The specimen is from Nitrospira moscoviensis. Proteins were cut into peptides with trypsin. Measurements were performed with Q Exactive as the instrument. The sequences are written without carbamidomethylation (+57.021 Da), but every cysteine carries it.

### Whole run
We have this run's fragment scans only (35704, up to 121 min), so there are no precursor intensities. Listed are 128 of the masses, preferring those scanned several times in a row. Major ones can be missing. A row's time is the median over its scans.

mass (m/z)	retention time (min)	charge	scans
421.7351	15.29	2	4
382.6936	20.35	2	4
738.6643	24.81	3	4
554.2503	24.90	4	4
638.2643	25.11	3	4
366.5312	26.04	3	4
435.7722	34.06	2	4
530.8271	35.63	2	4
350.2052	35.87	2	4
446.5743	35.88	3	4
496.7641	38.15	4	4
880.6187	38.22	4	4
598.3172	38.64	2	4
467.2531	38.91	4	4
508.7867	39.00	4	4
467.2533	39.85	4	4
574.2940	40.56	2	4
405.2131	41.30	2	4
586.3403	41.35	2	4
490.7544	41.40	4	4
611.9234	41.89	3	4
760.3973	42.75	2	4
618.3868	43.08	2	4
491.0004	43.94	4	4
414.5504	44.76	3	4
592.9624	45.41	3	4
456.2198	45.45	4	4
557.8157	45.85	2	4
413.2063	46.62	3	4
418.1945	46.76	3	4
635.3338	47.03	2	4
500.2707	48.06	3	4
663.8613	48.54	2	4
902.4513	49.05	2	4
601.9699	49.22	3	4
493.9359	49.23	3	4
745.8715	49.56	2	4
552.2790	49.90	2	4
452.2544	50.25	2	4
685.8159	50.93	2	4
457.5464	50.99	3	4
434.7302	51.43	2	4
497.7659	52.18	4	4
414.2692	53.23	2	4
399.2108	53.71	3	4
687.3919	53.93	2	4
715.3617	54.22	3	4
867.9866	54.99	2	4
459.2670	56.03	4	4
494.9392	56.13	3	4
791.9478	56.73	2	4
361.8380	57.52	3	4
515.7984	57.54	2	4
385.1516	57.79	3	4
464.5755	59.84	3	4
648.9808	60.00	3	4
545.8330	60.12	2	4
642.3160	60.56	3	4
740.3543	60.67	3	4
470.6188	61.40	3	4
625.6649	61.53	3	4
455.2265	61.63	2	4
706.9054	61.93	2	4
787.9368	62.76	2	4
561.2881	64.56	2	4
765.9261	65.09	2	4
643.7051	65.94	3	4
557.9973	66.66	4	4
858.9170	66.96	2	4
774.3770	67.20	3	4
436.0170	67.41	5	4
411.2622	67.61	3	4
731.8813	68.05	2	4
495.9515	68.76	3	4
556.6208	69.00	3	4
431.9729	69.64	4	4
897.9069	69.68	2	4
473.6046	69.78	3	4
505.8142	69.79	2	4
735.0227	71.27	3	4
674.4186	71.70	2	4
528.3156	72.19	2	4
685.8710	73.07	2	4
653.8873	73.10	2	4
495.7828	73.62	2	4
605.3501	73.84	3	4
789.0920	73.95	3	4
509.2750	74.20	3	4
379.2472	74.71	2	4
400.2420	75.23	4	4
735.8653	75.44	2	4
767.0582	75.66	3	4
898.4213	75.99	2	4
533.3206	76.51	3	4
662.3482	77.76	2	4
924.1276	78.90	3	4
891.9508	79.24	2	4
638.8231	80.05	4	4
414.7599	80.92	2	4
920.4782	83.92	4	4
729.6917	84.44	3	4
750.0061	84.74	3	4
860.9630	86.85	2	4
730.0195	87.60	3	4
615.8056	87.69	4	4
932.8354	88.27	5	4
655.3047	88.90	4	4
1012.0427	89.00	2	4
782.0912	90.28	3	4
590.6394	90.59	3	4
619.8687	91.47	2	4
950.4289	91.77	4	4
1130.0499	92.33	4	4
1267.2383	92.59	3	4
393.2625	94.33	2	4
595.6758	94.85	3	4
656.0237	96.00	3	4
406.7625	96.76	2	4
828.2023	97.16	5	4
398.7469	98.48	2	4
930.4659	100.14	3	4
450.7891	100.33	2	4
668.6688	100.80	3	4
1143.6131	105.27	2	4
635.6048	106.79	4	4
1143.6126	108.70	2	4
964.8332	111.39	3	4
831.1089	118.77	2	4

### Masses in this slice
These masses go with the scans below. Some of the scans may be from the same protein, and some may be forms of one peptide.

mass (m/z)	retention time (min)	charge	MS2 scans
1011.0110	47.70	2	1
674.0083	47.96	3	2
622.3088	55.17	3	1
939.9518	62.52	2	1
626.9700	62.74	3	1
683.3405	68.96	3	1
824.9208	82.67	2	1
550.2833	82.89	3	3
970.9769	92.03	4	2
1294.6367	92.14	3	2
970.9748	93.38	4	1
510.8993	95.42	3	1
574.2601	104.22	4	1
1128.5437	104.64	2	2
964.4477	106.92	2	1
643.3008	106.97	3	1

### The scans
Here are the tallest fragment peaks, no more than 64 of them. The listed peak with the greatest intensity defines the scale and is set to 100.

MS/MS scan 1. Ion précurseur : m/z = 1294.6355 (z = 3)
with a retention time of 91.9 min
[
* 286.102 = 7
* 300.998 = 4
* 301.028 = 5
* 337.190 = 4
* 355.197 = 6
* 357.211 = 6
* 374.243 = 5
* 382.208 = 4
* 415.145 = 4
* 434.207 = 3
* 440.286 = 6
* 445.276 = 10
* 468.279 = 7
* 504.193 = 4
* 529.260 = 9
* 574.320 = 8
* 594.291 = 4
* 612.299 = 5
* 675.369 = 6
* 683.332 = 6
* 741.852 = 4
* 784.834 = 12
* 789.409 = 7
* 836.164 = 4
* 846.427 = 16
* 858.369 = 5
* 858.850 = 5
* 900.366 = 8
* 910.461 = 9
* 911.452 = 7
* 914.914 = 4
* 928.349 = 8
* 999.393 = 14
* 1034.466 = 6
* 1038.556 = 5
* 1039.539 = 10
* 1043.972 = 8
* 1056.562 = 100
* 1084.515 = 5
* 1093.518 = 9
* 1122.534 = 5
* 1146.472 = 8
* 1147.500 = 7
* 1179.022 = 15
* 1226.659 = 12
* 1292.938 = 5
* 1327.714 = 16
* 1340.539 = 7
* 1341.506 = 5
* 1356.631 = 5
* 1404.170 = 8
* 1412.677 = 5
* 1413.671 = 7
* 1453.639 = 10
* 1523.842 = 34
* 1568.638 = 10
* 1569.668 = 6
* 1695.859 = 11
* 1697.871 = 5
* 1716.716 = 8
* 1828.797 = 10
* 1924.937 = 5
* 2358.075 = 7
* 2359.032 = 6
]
What each peak is: {"y3 +NLK": 374.243, "y4 +A": 445.276, "y5 +E": 574.320, "y6 +T": 675.369, "y7 +N": 789.409, "y8 +G": 846.427, "y10 +PI": 1056.562, "y12 +GI": 1226.659, "y13 +T": 1327.714, "y15 +PV": 1523.842, "y17 +GD": 1695.859, "b5": 504.193, "b9": 928.349, "b10 +A": 999.393, "b11 +F": 1146.472, "b13 +GH": 1340.539, "b14 +L": 1453.639, "b15 +D": 1568.638, "b15(2+)": 784.834, "b16(2+) +F": 858.369, "b17 +L": 1828.797, "b17(2+)": 914.914, "b22(2+)": 1179.022, "b27(2+)": 1412.677, "y3-NH3": 357.211, "y10-H2O": 1038.556, "y10-NH3": 1039.539, "b3-H2O": 286.102, "b4-H2O": 415.145, "b19-H2O(2+)": 1034.466, "b20-NH3(2+)": 1084.515, "b27-NH3(2+)": 1404.170, "a9": 900.366, "int PVTG": 355.197, "int PIGN": 382.208, "int PVTGI": 468.279, "int PIGNTE": 612.299}
Potential peptides:
1) DTSEAETGHAFGHLDFLKEVGDPVTGIPIGNTEANLK isolated at M+2: confident, 99%
From: Rubrerythrin (rbr, A0A0K2GF07)

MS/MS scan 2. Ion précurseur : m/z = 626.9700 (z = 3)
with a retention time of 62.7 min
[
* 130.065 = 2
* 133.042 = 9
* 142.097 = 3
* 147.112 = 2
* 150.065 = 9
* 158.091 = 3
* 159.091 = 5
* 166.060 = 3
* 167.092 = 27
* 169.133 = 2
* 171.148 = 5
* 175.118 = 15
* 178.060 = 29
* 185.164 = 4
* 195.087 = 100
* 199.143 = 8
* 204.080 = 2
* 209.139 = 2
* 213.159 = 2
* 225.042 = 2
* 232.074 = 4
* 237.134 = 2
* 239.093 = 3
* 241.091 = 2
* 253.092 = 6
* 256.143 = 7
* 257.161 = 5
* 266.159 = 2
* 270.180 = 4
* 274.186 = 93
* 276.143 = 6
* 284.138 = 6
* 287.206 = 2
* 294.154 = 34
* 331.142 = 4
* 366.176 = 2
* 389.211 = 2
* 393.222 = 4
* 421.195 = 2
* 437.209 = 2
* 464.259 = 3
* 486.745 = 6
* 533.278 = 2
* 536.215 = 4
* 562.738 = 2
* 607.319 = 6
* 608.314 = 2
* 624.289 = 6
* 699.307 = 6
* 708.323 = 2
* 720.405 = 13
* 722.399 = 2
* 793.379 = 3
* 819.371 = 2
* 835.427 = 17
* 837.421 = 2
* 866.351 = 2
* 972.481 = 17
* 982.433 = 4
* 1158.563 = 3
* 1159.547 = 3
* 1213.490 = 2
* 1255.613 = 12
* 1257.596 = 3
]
What each peak is: {"y1 +R": 175.118, "y2 +V": 274.186, "y3 +D": 389.211, "y5 +AF": 607.319, "y6 +L": 720.405, "y7 +D": 835.427, "y8 +H": 972.481, "y8(2+)": 486.745, "y9 +W": 1158.563, "y10 +P": 1255.613, "y11(2+) +C": 708.323, "y13(2+) +VA": 793.379, "b2 +GH": 195.087, "b3 +V": 294.154, "b4 +V": 393.222, "b5 +A": 464.259, "b6 +C": 624.289, "y1-NH3": 158.091, "y2-NH3": 257.161, "b3-H2O": 276.143, "a2": 167.092, "a3": 266.159, "int VV-CO": 171.148, "int VV": 199.143, "int AC-CO": 204.080, "int HV-CO": 209.139, "int AC": 232.074, "int HV": 237.134, "int HD": 253.092, "int PW-CO": 256.143, "int VVA": 270.180, "int PW": 284.138, "int VAC": 331.142, "int HDL": 366.176, "int PWH": 421.195, "int HDLA": 437.209, "imm. C(cam)": 133.042, "imm. W": 159.091}
Potential peptides:
1) GHVVACPWHDLAFDVR: confident, 99%
From: Putative 2Fe-2S ferredoxin (NITMOv2_4488, A0A0K2GJR2)

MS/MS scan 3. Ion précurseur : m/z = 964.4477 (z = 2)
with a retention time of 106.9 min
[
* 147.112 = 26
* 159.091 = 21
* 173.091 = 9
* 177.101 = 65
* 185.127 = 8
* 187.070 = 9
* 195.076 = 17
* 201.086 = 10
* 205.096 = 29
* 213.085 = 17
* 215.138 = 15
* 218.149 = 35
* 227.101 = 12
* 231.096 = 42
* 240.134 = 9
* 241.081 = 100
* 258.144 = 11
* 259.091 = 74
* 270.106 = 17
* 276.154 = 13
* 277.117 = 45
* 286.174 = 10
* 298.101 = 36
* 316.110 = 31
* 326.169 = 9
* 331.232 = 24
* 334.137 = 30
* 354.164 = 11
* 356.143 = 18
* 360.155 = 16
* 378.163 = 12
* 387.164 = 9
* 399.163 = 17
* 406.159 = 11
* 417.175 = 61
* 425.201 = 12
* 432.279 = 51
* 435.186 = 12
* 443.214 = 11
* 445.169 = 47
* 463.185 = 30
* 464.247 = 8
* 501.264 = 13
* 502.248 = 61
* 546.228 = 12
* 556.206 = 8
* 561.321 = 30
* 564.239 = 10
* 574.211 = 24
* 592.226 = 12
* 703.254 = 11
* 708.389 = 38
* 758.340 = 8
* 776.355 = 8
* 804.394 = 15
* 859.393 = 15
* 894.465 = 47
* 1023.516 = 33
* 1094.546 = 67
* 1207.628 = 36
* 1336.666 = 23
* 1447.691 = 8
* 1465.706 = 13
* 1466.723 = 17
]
What each peak is: {"y1 +K": 147.112, "y2 +A": 218.149, "y3 +L": 331.232, "y4 +T": 432.279, "y5 +E": 561.321, "y6 +F": 708.389, "y7 +W": 894.465, "y8 +E": 1023.516, "y9 +A": 1094.546, "y10 +L": 1207.628, "y11 +E": 1336.666, "y12 +E": 1465.706, "b2 +EE": 259.091, "b3 +G": 316.110, "b5 +FE": 592.226, "y12-H2O": 1447.691, "b2-H2O": 241.081, "b3-H2O": 298.101, "b4-H2O": 445.169, "b5-H2O": 574.211, "b6-H2O": 703.254, "a2": 231.096, "int AE-CO": 173.091, "int GF-CO": 177.101, "int LA": 185.127, "int EG": 187.070, "int AE": 201.086, "int GF": 205.096, "int TL": 215.138, "int FE": 277.117, "int TLA": 286.174, "int EGF": 334.137, "int FET-H2O": 360.155, "int FET": 378.163, "int AEW": 387.164, "int FEE": 406.159, "int EELA": 443.214, "int WFET": 564.239, "imm. W": 159.091}
Potential peptides:
1) EEGFEELAEWFETLAK: confident, 99%
From: Rubrerythrin (rbr, A0A0K2GF07)

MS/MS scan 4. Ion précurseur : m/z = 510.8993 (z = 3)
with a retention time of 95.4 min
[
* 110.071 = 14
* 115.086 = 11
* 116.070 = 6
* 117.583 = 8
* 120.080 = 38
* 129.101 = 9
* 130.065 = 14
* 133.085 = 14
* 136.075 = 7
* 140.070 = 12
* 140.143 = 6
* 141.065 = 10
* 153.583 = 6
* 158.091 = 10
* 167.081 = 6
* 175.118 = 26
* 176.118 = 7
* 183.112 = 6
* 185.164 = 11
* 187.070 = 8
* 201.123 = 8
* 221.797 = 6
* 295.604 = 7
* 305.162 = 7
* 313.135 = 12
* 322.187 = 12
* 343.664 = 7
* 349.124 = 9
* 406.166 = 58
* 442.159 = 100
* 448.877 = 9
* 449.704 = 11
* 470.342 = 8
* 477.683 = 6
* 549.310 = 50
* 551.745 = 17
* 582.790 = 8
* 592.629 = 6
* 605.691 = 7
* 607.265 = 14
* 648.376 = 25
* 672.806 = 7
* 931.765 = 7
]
What each peak is: {"y1 +R": 175.118, "y2 +F": 322.187, "y5 +GGL": 549.310, "y6 +V": 648.376, "y8(2+) +PD[+37.9469]": 449.704, "y10(2+) +GF": 551.745, "y12(2+) +IE": 672.806, "y12(3+)": 448.877, "b2 +AD": 187.070, "y1-NH3": 158.091, "y2-NH3": 305.162, "y11-H2O(2+)": 607.265, "imm. F": 120.080}
Potential peptides:
1) ADIEGFPDVGGLFR with a calcium ion in place of two protons (+37.947 Da) (unlocalised): fairly confident, 90%
From: Rubrerythrin (rbr, A0A0K2GF07)

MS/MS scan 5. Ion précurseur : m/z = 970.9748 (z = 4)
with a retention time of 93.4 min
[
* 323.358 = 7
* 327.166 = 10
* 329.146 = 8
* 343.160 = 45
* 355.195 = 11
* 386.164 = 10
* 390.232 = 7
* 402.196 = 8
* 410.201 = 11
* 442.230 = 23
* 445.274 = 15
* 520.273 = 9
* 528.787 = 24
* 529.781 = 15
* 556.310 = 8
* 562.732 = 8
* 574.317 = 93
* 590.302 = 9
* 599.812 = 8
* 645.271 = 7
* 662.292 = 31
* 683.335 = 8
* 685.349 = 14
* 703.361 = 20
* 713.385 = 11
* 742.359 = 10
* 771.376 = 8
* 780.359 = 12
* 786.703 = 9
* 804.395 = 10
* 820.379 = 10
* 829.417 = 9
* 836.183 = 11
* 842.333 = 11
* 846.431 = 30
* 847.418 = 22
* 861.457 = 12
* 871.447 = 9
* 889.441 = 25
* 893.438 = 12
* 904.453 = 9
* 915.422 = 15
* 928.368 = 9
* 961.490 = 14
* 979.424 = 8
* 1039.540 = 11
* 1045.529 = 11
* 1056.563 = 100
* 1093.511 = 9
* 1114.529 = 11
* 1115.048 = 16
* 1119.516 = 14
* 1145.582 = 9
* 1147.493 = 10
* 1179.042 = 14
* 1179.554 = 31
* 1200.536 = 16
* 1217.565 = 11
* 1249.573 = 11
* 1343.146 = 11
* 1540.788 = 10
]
What each peak is: {"y4": 445.274, "y5 +E": 574.317, "y8 +GNT": 846.431, "y10 +PI": 1056.563, "y10(2+)": 528.787, "b9": 928.368, "b22(2+)": 1179.042, "y5-H2O": 556.310, "y8-NH3": 829.417, "y10-NH3": 1039.540, "y10-NH3(2+)": 520.273, "int PVTG": 355.195}
Potential peptides:
1) DTSEAETGHAFGHLDFLKEVGDPVTGIPIGNTEANLK isolated at M+1: tentative, 60%
From: Rubrerythrin (rbr, A0A0K2GF07), if the peptide is right

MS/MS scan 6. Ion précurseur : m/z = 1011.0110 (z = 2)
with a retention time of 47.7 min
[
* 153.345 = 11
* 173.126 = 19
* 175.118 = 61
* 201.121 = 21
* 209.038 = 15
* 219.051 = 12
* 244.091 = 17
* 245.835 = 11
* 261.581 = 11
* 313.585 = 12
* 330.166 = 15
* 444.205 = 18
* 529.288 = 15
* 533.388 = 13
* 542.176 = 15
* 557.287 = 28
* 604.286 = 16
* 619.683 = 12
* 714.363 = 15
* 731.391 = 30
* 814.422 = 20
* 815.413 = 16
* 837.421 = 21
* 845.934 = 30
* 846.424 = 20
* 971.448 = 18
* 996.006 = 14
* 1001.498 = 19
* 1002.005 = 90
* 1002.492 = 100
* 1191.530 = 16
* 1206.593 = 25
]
What each peak is: {"y1 +R": 175.118, "y6": 731.391, "y11": 1206.593, "y15(2+)": 845.934, "b2 +SL": 201.121, "b3 +E": 330.166, "b4 +N": 444.205, "b5 +L": 557.287, "b7 +KE": 814.422, "y6-NH3": 714.363, "y9-NH3": 971.448, "y15-NH3(2+)": 837.421, "a2": 173.126, "precursor-H2O(2+)": 1001.498, "precursor-NH3(2+)": 1002.005, "int EN": 244.091}
Potential peptides:
1) SLENLKEAFAGESQANRR isolated at M+1: fairly confident, 90%
From: Rubrerythrin (rbr, A0A0K2GF07)

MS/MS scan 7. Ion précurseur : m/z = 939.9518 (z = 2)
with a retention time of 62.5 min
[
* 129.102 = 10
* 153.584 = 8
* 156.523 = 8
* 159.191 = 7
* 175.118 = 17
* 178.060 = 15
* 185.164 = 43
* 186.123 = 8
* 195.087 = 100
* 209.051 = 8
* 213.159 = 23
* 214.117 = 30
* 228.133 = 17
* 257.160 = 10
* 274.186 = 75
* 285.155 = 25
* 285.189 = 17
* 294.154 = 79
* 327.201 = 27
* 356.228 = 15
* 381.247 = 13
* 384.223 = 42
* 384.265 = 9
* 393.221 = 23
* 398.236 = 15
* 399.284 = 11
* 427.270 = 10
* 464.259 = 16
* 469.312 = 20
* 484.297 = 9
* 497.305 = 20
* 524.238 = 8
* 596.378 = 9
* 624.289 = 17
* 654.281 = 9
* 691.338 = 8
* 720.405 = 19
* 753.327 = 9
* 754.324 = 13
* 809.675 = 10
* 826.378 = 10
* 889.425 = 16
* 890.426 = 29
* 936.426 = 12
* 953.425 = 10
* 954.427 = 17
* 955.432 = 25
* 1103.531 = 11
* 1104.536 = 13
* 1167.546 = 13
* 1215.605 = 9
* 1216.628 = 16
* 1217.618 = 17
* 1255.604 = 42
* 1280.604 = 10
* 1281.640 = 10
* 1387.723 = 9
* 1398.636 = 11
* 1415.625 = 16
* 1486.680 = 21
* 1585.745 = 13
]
The same neutral mass as scan 2, at another charge and at about the same time. Shared peaks include that scan's b3, b4, b5, b6, y1, y2, y6 and y10.
What each peak is: {"y1 +R": 175.118, "y2 +V": 274.186, "y6": 720.405, "y10": 1255.604, "y12 +AC": 1486.680, "y13 +V": 1585.745, "b2 +GH": 195.087, "b3 +V": 294.154, "b4 +V": 393.221, "b5 +A": 464.259, "b6 +C": 624.289, "y2-NH3": 257.160}
Potential peptides:
1) GHVVACPWHDLAFDVR: confident, 99%
From: Putative 2Fe-2S ferredoxin (NITMOv2_4488, A0A0K2GJR2)

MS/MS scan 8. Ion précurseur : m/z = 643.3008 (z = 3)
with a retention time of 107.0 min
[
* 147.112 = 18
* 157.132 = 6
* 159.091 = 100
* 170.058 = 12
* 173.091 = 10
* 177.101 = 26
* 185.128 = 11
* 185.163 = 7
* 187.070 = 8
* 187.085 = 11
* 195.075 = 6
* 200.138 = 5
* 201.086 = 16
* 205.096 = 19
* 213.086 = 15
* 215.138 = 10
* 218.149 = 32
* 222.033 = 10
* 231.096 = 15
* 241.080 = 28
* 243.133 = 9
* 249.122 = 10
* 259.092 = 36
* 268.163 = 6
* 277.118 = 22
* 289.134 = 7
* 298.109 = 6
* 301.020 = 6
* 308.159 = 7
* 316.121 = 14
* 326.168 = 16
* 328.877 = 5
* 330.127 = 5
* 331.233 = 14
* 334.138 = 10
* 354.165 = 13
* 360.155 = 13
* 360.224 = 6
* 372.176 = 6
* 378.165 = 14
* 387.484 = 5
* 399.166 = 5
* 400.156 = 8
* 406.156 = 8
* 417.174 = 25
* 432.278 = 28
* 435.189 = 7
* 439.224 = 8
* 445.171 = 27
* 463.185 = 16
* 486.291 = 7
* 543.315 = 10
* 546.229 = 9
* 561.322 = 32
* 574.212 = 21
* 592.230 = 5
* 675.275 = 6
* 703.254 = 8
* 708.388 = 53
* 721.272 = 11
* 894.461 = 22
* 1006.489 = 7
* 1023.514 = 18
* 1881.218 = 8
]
Same neutral mass as scan 3, at another charge and at about the same time. Recurring here: that scan's y1, y2, y3, y4, y5, y6, y7 and y8.
What each peak is: {"y1 +K": 147.112, "y2 +A": 218.149, "y3 +L": 331.233, "y4 +T": 432.278, "y5 +E": 561.322, "y6 +F": 708.388, "y7 +W": 894.461, "y8 +E": 1023.514, "b2 +EE": 259.092, "b4 +GF": 463.185, "b5 +E": 592.230, "b6 +E": 721.272, "y2-H2O": 200.138, "y5-H2O": 543.315, "y7-NH3(2+)": 439.224, "y8-NH3": 1006.489, "b2-H2O": 241.080, "b3-H2O": 298.109, "b4-H2O": 445.171, "b5-H2O": 574.212, "b6-H2O": 703.254, "a2": 231.096, "a4": 435.189, "int LA-CO": 157.132, "int AE-CO": 173.091, "int GF-CO": 177.101, "int LA": 185.128, "int EG": 187.070, "int AE": 201.086, "int GF": 205.096, "int TL": 215.138, "int EL": 243.133, "int FE-CO": 249.122, "int FE": 277.118, "int EGF": 334.138, "int EEL-H2O": 354.165, "int FET-H2O": 360.155, "int EEL": 372.176, "int FET": 378.165, "int FEE": 406.156, "imm. W": 159.091}
Potential peptides:
1) EEGFEELAEWFETLAK: confident, 99%
From: Rubrerythrin (rbr, A0A0K2GF07)

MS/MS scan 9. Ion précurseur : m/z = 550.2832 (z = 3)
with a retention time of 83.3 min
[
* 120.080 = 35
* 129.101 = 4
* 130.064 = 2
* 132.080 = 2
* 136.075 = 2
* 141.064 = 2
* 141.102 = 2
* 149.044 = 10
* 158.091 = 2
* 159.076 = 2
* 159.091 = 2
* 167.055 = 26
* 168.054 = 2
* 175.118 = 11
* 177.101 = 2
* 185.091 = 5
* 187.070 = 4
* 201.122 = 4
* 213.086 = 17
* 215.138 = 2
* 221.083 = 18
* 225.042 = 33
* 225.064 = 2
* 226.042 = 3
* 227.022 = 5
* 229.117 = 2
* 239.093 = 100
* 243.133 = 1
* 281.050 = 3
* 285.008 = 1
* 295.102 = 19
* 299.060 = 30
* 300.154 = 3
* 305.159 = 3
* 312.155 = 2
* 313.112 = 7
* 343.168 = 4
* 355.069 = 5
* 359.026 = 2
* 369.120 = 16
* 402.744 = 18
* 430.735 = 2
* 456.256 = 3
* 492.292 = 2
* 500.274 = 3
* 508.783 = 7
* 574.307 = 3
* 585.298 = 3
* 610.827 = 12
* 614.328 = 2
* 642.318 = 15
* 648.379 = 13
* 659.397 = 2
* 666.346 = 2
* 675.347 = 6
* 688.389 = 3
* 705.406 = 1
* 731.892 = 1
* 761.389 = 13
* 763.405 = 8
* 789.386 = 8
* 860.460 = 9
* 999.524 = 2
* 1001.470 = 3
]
What each peak is: {"y1 +R": 175.118, "y4 +GLF": 492.292, "y6 +VG": 648.379, "y7 +D": 763.405, "y8 +P": 860.460, "y8(2+)": 430.735, "b3 +RAD": 343.168, "b4 +I": 456.256, "b5 +E": 585.298, "b6 +G": 642.318, "b7 +F": 789.386, "b9 +PD": 1001.470, "y1-NH3": 158.091, "y2-NH3": 305.159, "a6": 614.328, "a7": 761.389, "int ADI": 300.154, "int PDV": 312.155, "imm. F": 120.080}
Potential peptides:
1) RADIEGFPDVGGLFR: confident, 99%
From: Rubrerythrin (rbr, A0A0K2GF07)

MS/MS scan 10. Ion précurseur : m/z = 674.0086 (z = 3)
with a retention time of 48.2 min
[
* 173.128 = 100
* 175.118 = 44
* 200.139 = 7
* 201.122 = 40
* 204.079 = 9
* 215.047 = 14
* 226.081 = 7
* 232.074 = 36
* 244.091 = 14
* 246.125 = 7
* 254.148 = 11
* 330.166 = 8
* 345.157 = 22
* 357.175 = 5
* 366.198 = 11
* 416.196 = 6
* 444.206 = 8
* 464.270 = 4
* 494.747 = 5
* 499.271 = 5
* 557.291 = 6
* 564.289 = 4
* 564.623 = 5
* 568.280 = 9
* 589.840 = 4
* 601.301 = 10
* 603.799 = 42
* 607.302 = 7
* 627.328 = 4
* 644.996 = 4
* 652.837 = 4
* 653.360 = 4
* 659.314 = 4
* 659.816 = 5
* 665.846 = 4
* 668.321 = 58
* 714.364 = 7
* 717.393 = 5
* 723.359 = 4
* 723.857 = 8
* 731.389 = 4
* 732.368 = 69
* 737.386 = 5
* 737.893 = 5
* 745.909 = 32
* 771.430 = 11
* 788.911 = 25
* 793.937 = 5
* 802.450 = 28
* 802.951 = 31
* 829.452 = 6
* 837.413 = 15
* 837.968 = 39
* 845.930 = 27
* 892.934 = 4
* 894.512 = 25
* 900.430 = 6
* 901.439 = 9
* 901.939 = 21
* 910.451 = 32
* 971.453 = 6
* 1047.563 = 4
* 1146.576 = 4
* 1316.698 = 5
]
What each peak is: {"y1 +R": 175.118, "y6": 731.389, "y6(2+)": 366.198, "y9(2+) +AGE": 494.747, "y10(2+) +F": 568.280, "y11(2+) +A": 603.799, "y12(2+) +E": 668.321, "y13(2+) +K": 732.368, "y14(2+) +L": 788.911, "y15(2+) +N": 845.930, "y15(3+)": 564.289, "y16(2+) +E": 910.451, "y16(3+)": 607.302, "y17(3+) +L": 644.996, "b2 +SL": 201.122, "b3 +E": 330.166, "b4 +N": 444.206, "b5 +L": 557.291, "y4-NH3": 499.271, "y5-NH3": 627.328, "y6-NH3": 714.364, "y8-NH3": 900.430, "y9-NH3": 971.453, "y12-H2O(2+)": 659.314, "y13-H2O(2+)": 723.359, "y13-NH3(2+)": 723.857, "y15-NH3(2+)": 837.413, "y16-H2O(2+)": 901.439, "y16-NH3(2+)": 901.939, "a2": 173.128, "int EN-H2O": 226.081, "int EN": 244.091, "int LEN": 357.175, "y15(3+) 13C": 564.623, "y12-H2O(2+) 13C": 659.816}
Potential peptides:
1) SLENLKEAFAGESQANRR: confident, 99%
From: Rubrerythrin (rbr, A0A0K2GF07)

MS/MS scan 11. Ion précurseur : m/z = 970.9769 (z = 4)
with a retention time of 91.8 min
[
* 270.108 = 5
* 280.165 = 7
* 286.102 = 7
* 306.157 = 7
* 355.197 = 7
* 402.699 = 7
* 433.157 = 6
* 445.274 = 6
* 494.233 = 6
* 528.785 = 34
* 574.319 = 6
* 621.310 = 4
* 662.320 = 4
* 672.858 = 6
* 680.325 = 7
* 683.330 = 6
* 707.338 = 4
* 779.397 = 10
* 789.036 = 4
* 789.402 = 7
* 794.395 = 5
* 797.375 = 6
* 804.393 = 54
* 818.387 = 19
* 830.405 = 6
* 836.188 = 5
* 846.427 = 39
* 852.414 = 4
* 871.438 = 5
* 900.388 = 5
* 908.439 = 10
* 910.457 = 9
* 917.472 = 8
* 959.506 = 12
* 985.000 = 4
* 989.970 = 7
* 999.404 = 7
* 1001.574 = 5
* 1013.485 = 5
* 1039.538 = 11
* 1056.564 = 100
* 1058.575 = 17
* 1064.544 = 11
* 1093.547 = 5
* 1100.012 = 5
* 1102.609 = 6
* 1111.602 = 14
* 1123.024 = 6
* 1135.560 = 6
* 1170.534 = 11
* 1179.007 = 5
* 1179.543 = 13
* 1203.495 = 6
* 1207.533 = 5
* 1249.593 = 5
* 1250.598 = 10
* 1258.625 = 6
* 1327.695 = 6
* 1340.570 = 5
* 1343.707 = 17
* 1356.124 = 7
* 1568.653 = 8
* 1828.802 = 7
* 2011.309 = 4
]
What each peak is: {"y4": 445.274, "y5 +E": 574.319, "y7 +NT": 789.402, "y8 +G": 846.427, "y9 +I": 959.506, "y10 +P": 1056.564, "y10(2+)": 528.785, "y13 +TGI": 1327.695, "b4": 433.157, "b10": 999.404, "b12 +FG": 1203.495, "b13 +H": 1340.570, "b15 +LD": 1568.653, "b17 +FL": 1828.802, "b26(2+)": 1356.124, "y10-NH3": 1039.538, "b3-H2O": 286.102, "b22-NH3(2+)": 1170.534, "int GDP": 270.108, "int PVTG": 355.197}
Potential peptides:
1) DTSEAETGHAFGHLDFLKEVGDPVTGIPIGNTEANLK isolated at M+1: fairly confident, 90%
From: Rubrerythrin (rbr, A0A0K2GF07)

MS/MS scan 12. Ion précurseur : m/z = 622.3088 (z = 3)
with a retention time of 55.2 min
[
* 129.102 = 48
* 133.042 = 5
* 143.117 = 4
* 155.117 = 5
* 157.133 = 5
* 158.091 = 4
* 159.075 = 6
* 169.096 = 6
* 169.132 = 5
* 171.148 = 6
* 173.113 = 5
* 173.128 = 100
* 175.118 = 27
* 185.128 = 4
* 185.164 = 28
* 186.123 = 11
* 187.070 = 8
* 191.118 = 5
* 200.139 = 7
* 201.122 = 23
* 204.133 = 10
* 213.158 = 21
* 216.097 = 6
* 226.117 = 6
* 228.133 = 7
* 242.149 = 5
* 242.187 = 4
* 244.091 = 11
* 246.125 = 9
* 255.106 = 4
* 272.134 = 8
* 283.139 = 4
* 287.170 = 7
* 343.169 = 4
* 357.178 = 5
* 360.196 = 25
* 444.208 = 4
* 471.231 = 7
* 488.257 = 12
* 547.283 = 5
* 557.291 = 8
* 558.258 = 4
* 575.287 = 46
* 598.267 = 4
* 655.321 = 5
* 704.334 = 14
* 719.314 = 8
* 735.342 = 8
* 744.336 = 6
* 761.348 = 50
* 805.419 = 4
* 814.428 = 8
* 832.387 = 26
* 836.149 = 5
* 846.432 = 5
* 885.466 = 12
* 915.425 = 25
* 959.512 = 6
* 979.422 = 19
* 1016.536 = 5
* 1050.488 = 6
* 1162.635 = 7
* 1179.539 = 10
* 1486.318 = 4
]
What each peak is: {"y1 +R": 175.118, "y3 +AN": 360.196, "y4 +Q": 488.257, "y5 +S": 575.287, "y6 +E": 704.334, "y7 +G": 761.348, "y8 +A": 832.387, "y10 +AF": 1050.488, "y11 +E": 1179.539, "b2 +SL": 201.122, "b4 +EN": 444.208, "b5 +L": 557.291, "b7 +KE": 814.428, "b8 +A": 885.466, "y1-NH3": 158.091, "y2-NH3": 272.134, "y3-NH3": 343.169, "y4-NH3": 471.231, "y5-NH3": 558.258, "a2": 173.128, "int GE-CO": 159.075, "int GE": 187.070, "int NL-CO": 200.139, "int SQ": 216.097, "int NL": 228.133, "int LK": 242.187, "int EN": 244.091, "int LEN": 357.178}
Potential peptides:
1) SLENLKEAFAGESQANR isolated at M+1: confident, 99%
From: Rubrerythrin (rbr, A0A0K2GF07)

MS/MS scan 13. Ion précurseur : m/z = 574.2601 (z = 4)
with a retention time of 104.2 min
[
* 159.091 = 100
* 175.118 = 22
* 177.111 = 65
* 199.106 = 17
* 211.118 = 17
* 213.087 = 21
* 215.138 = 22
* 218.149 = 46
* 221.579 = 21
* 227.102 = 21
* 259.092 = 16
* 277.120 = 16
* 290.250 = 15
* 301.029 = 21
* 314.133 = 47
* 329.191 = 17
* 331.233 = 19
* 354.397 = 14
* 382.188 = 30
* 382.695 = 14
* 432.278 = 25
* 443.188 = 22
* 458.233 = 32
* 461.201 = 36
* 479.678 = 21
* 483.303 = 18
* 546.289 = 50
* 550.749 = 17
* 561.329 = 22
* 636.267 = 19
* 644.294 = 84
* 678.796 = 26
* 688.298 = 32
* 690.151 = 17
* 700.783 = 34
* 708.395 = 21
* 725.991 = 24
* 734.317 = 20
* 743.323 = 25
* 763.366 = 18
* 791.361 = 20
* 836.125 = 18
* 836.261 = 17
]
Relative to scan 3, the neutral mass is about 366.13 Da heavier. Shared peaks include that scan's y2, y3, y4, y5 and y6.
What each peak is: {"y2 +AK": 218.149, "y3 +L": 331.233, "y4 +T": 432.278, "y5 +E": 561.329, "y6 +F": 708.395, "b3 +TAR": 329.191, "b4 +E": 458.233, "b6 +EG": 644.294, "b7 +F": 791.361, "b8(2+) +E[+37.9469]": 479.678, "b11(2+) +ELA": 636.267, "b12(2+) +E": 700.783, "y12-H2O(2+)": 743.323, "b6-NH3(2+)": 314.133, "a7": 763.366, "int TL": 215.138, "int EE": 259.092, "imm. W": 159.091}
Potential peptides:
1) TAREEGFEELAEWFETLAK and a calcium ion in place of two protons (+37.947 Da), position not fixed by the fragments: fairly confident, 90%
From: Rubrerythrin (rbr, A0A0K2GF07)

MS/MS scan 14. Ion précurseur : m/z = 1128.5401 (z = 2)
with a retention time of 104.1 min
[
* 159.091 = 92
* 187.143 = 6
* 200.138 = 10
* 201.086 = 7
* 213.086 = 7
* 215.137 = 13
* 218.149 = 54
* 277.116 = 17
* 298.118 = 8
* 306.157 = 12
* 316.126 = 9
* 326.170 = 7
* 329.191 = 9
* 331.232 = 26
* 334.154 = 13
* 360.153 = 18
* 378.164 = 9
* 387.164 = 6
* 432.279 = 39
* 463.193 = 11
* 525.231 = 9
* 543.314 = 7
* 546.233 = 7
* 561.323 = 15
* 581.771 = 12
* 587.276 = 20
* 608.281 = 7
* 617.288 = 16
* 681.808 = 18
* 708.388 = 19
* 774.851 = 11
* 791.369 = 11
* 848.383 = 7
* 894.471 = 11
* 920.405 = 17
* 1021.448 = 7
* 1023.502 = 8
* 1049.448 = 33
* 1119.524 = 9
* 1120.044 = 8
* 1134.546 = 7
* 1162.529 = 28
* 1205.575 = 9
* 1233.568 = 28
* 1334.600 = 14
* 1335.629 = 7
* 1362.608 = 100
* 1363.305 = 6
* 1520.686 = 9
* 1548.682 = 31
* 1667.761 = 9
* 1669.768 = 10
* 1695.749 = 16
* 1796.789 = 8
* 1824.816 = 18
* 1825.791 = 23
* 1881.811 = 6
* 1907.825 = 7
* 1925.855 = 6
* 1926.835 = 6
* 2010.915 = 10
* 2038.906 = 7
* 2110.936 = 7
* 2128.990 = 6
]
Relative to scan 13, this peptide measures about 37.95 Da lighter. Recurring here: scan 13's b3, b7, y2, y3, y4, y5 and y6. Moved by the same mass, divided by the ion's charge: scan 13's b11(2+) to 617.288, b12(2+) to 681.808.
What each peak is: {"y2 +AK": 218.149, "y3 +L": 331.232, "y4 +T": 432.279, "y5 +E": 561.323, "y6 +F": 708.388, "y7 +W": 894.471, "y8 +E": 1023.502, "b3 +TAR": 329.191, "b5 +EE": 587.276, "b7 +GF": 791.369, "b8 +E": 920.405, "b9 +E": 1049.448, "b9(2+)": 525.231, "b10 +L": 1162.529, "b10(2+)": 581.771, "b11 +A": 1233.568, "b11(2+)": 617.288, "b12 +E": 1362.608, "b12(2+)": 681.808, "b13 +W": 1548.682, "b13(2+)": 774.851, "b14 +F": 1695.749, "b14(2+)": 848.383, "b15 +E": 1824.816, "b16 +T": 1925.855, "b17 +L": 2038.906, "y2-H2O": 200.138, "y5-H2O": 543.314, "b11-H2O(2+)": 608.281, "b16-H2O": 1907.825, "a9": 1021.448, "a11": 1205.575, "a13": 1520.686, "a14": 1667.761, "precursor-H2O(2+)": 1119.524, "precursor-NH3(2+)": 1120.044, "int TL-CO": 187.143, "int AE": 201.086, "int TL": 215.137, "int FE": 277.116, "int EW-H2O": 298.118, "int WF-CO": 306.157, "int EW": 316.126, "int WF": 334.154, "int FET-H2O": 360.153, "int FET": 378.164, "int AEW": 387.164, "int EWF": 463.193, "imm. W": 159.091}
Potential peptides:
1) TAREEGFEELAEWFETLAK: confident, 99%
From: Rubrerythrin (rbr, A0A0K2GF07)

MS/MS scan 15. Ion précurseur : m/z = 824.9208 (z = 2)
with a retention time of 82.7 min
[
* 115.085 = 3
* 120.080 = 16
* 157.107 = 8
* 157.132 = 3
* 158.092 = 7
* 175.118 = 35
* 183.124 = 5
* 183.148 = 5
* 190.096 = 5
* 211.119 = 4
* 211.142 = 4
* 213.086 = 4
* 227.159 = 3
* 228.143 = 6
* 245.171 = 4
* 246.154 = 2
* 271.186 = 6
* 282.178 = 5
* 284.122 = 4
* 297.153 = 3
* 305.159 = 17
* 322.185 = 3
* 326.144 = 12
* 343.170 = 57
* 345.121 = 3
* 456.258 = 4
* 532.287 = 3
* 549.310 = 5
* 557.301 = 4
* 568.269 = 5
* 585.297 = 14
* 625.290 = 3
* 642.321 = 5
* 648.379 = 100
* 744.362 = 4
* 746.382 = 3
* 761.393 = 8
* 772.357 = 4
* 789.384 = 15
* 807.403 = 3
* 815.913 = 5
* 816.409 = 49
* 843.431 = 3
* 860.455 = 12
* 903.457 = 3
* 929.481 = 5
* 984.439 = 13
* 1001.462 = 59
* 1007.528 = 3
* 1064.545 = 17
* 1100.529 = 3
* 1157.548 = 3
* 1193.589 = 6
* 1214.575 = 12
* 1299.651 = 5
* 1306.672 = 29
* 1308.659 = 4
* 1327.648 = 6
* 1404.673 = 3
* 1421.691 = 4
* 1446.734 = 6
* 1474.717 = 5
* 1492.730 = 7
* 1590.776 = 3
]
Same neutral mass as scan 9, at another charge. Shared peaks include scan 9's b4, b5, b6, b7, b9, y1, y6 and y8.
What each peak is: {"y1 +R": 175.118, "y2 +F": 322.185, "y5 +GGL": 549.310, "y6 +V": 648.379, "y8 +PD": 860.455, "y9 +F": 1007.528, "y10 +G": 1064.545, "y11 +E": 1193.589, "y12 +I": 1306.672, "y13 +D": 1421.691, "y14 +A": 1492.730, "b2 +RA": 228.143, "b3 +D": 343.170, "b4 +I": 456.258, "b5 +E": 585.297, "b6 +G": 642.321, "b7 +F": 789.384, "b9 +PD": 1001.462, "b10 +V": 1100.529, "b11 +G": 1157.548, "b12 +G": 1214.575, "b13 +L": 1327.648, "b14 +F": 1474.717, "y1-H2O": 157.107, "y1-NH3": 158.092, "y2-NH3": 305.159, "y5-NH3": 532.287, "y7-NH3": 746.382, "y8-NH3": 843.431, "y13-NH3": 1404.673, "b2-NH3": 211.119, "b3-NH3": 326.144, "b5-NH3": 568.269, "b6-NH3": 625.290, "b7-NH3": 772.357, "b9-NH3": 984.439, "a5": 557.301, "a7": 761.393, "a14": 1446.734, "precursor-H2O(2+)": 815.913, "precursor-NH3(2+)": 816.409, "int PD": 213.086, "imm. F": 120.080}
Potential peptides:
1) RADIEGFPDVGGLFR: confident, 99%
From: Rubrerythrin (rbr, A0A0K2GF07)

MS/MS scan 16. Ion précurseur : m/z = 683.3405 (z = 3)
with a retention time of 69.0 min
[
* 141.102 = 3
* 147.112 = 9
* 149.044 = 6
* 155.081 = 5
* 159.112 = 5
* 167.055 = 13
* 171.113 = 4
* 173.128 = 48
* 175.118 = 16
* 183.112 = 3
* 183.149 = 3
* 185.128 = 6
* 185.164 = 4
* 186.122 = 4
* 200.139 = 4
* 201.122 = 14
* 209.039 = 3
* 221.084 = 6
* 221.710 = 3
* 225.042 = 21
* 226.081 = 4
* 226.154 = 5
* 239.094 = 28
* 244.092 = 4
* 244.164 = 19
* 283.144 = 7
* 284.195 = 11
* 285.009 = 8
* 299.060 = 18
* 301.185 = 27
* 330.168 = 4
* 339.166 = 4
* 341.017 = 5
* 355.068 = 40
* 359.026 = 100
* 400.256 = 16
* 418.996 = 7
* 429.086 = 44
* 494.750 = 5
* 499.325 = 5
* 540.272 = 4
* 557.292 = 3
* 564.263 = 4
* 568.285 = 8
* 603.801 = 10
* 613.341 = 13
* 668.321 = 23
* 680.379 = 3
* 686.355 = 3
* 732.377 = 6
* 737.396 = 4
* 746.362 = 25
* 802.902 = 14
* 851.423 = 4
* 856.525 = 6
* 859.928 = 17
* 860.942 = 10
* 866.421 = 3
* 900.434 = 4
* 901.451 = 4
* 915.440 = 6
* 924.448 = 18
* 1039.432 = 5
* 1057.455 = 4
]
Relative to scan 10, the neutral mass is about 28.00 Da heavier. Recurring here: scan 10's b2, b3, b5, y1, y9(2+), y10(2+), y11(2+) and y12(2+). Moved by the same mass, divided by the ion's charge: scan 10's y13(2+) to 746.362, y14(2+) to 802.902, y15(2+) to 859.928, y16(2+) to 924.448.
What each peak is: {"y1 +R": 175.118, "y9(2+)": 494.750, "y10(2+) +F": 568.285, "y11(2+) +A": 603.801, "y12(2+) +E": 668.321, "y13(2+) +K[+27.9949]": 746.362, "y14(2+) +L": 802.902, "y15(2+) +N": 859.928, "y16(2+) +E": 924.448, "b2 +SL": 201.122, "b3 +E": 330.168, "b5 +NL": 557.292, "y8-NH3": 900.434, "y15-NH3(2+)": 851.423, "y16-H2O(2+)": 915.440, "b2-H2O": 183.112, "b5-NH3": 540.272, "a2": 173.128}
Potential peptides:
1) SLENLK[+27.9949]EAFAGESQANRR: fairly confident, 90%
From: Rubrerythrin (rbr, A0A0K2GF07)

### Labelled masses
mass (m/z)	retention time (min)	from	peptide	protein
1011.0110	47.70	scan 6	SLENLKEAFAGESQANRR isolated at M+1	rbr
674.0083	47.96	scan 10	SLENLKEAFAGESQANRR	rbr
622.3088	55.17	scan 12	SLENLKEAFAGESQANR isolated at M+1	rbr
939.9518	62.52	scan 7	GHVVACPWHDLAFDVR	Putative 2Fe-2S ferredoxin (A0A0K2GJR2)
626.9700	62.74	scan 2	GHVVACPWHDLAFDVR	Putative 2Fe-2S ferredoxin (A0A0K2GJR2)
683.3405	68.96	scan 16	SLENLK[+27.9949]EAFAGESQANRR	rbr
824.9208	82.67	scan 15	RADIEGFPDVGGLFR	rbr
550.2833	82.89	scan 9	RADIEGFPDVGGLFR	rbr
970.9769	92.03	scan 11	DTSEAETGHAFGHLDFLKEVGDPVTGIPIGNTEANLK isolated at M+1	rbr
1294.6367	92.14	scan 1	DTSEAETGHAFGHLDFLKEVGDPVTGIPIGNTEANLK isolated at M+2	rbr
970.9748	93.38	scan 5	DTSEAETGHAFGHLDFLKEVGDPVTGIPIGNTEANLK isolated at M+1 (uncertain)	rbr, if the peptide is right
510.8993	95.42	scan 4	ADIEGFPDVGGLFR + a calcium ion in place of two protons (+37.947 Da) (site open)	rbr
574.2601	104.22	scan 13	TAREEGFEELAEWFETLAK with a calcium ion in place of two protons (+37.947 Da); the site is not settled	rbr
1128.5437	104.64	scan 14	TAREEGFEELAEWFETLAK	rbr
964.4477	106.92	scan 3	EEGFEELAEWFETLAK	rbr
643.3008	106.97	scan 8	EEGFEELAEWFETLAK	rbr

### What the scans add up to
- Scans 1, 3, 4, 6, 8, 9, 10, 11, 12, 13, 14, 15 and 16: 7 peptides of Rubrerythrin (rbr, A0A0K2GF07). These scans cover residues 10-27, 34-85 and 105-123 of its 141 residues. Scan 5 may belong here too.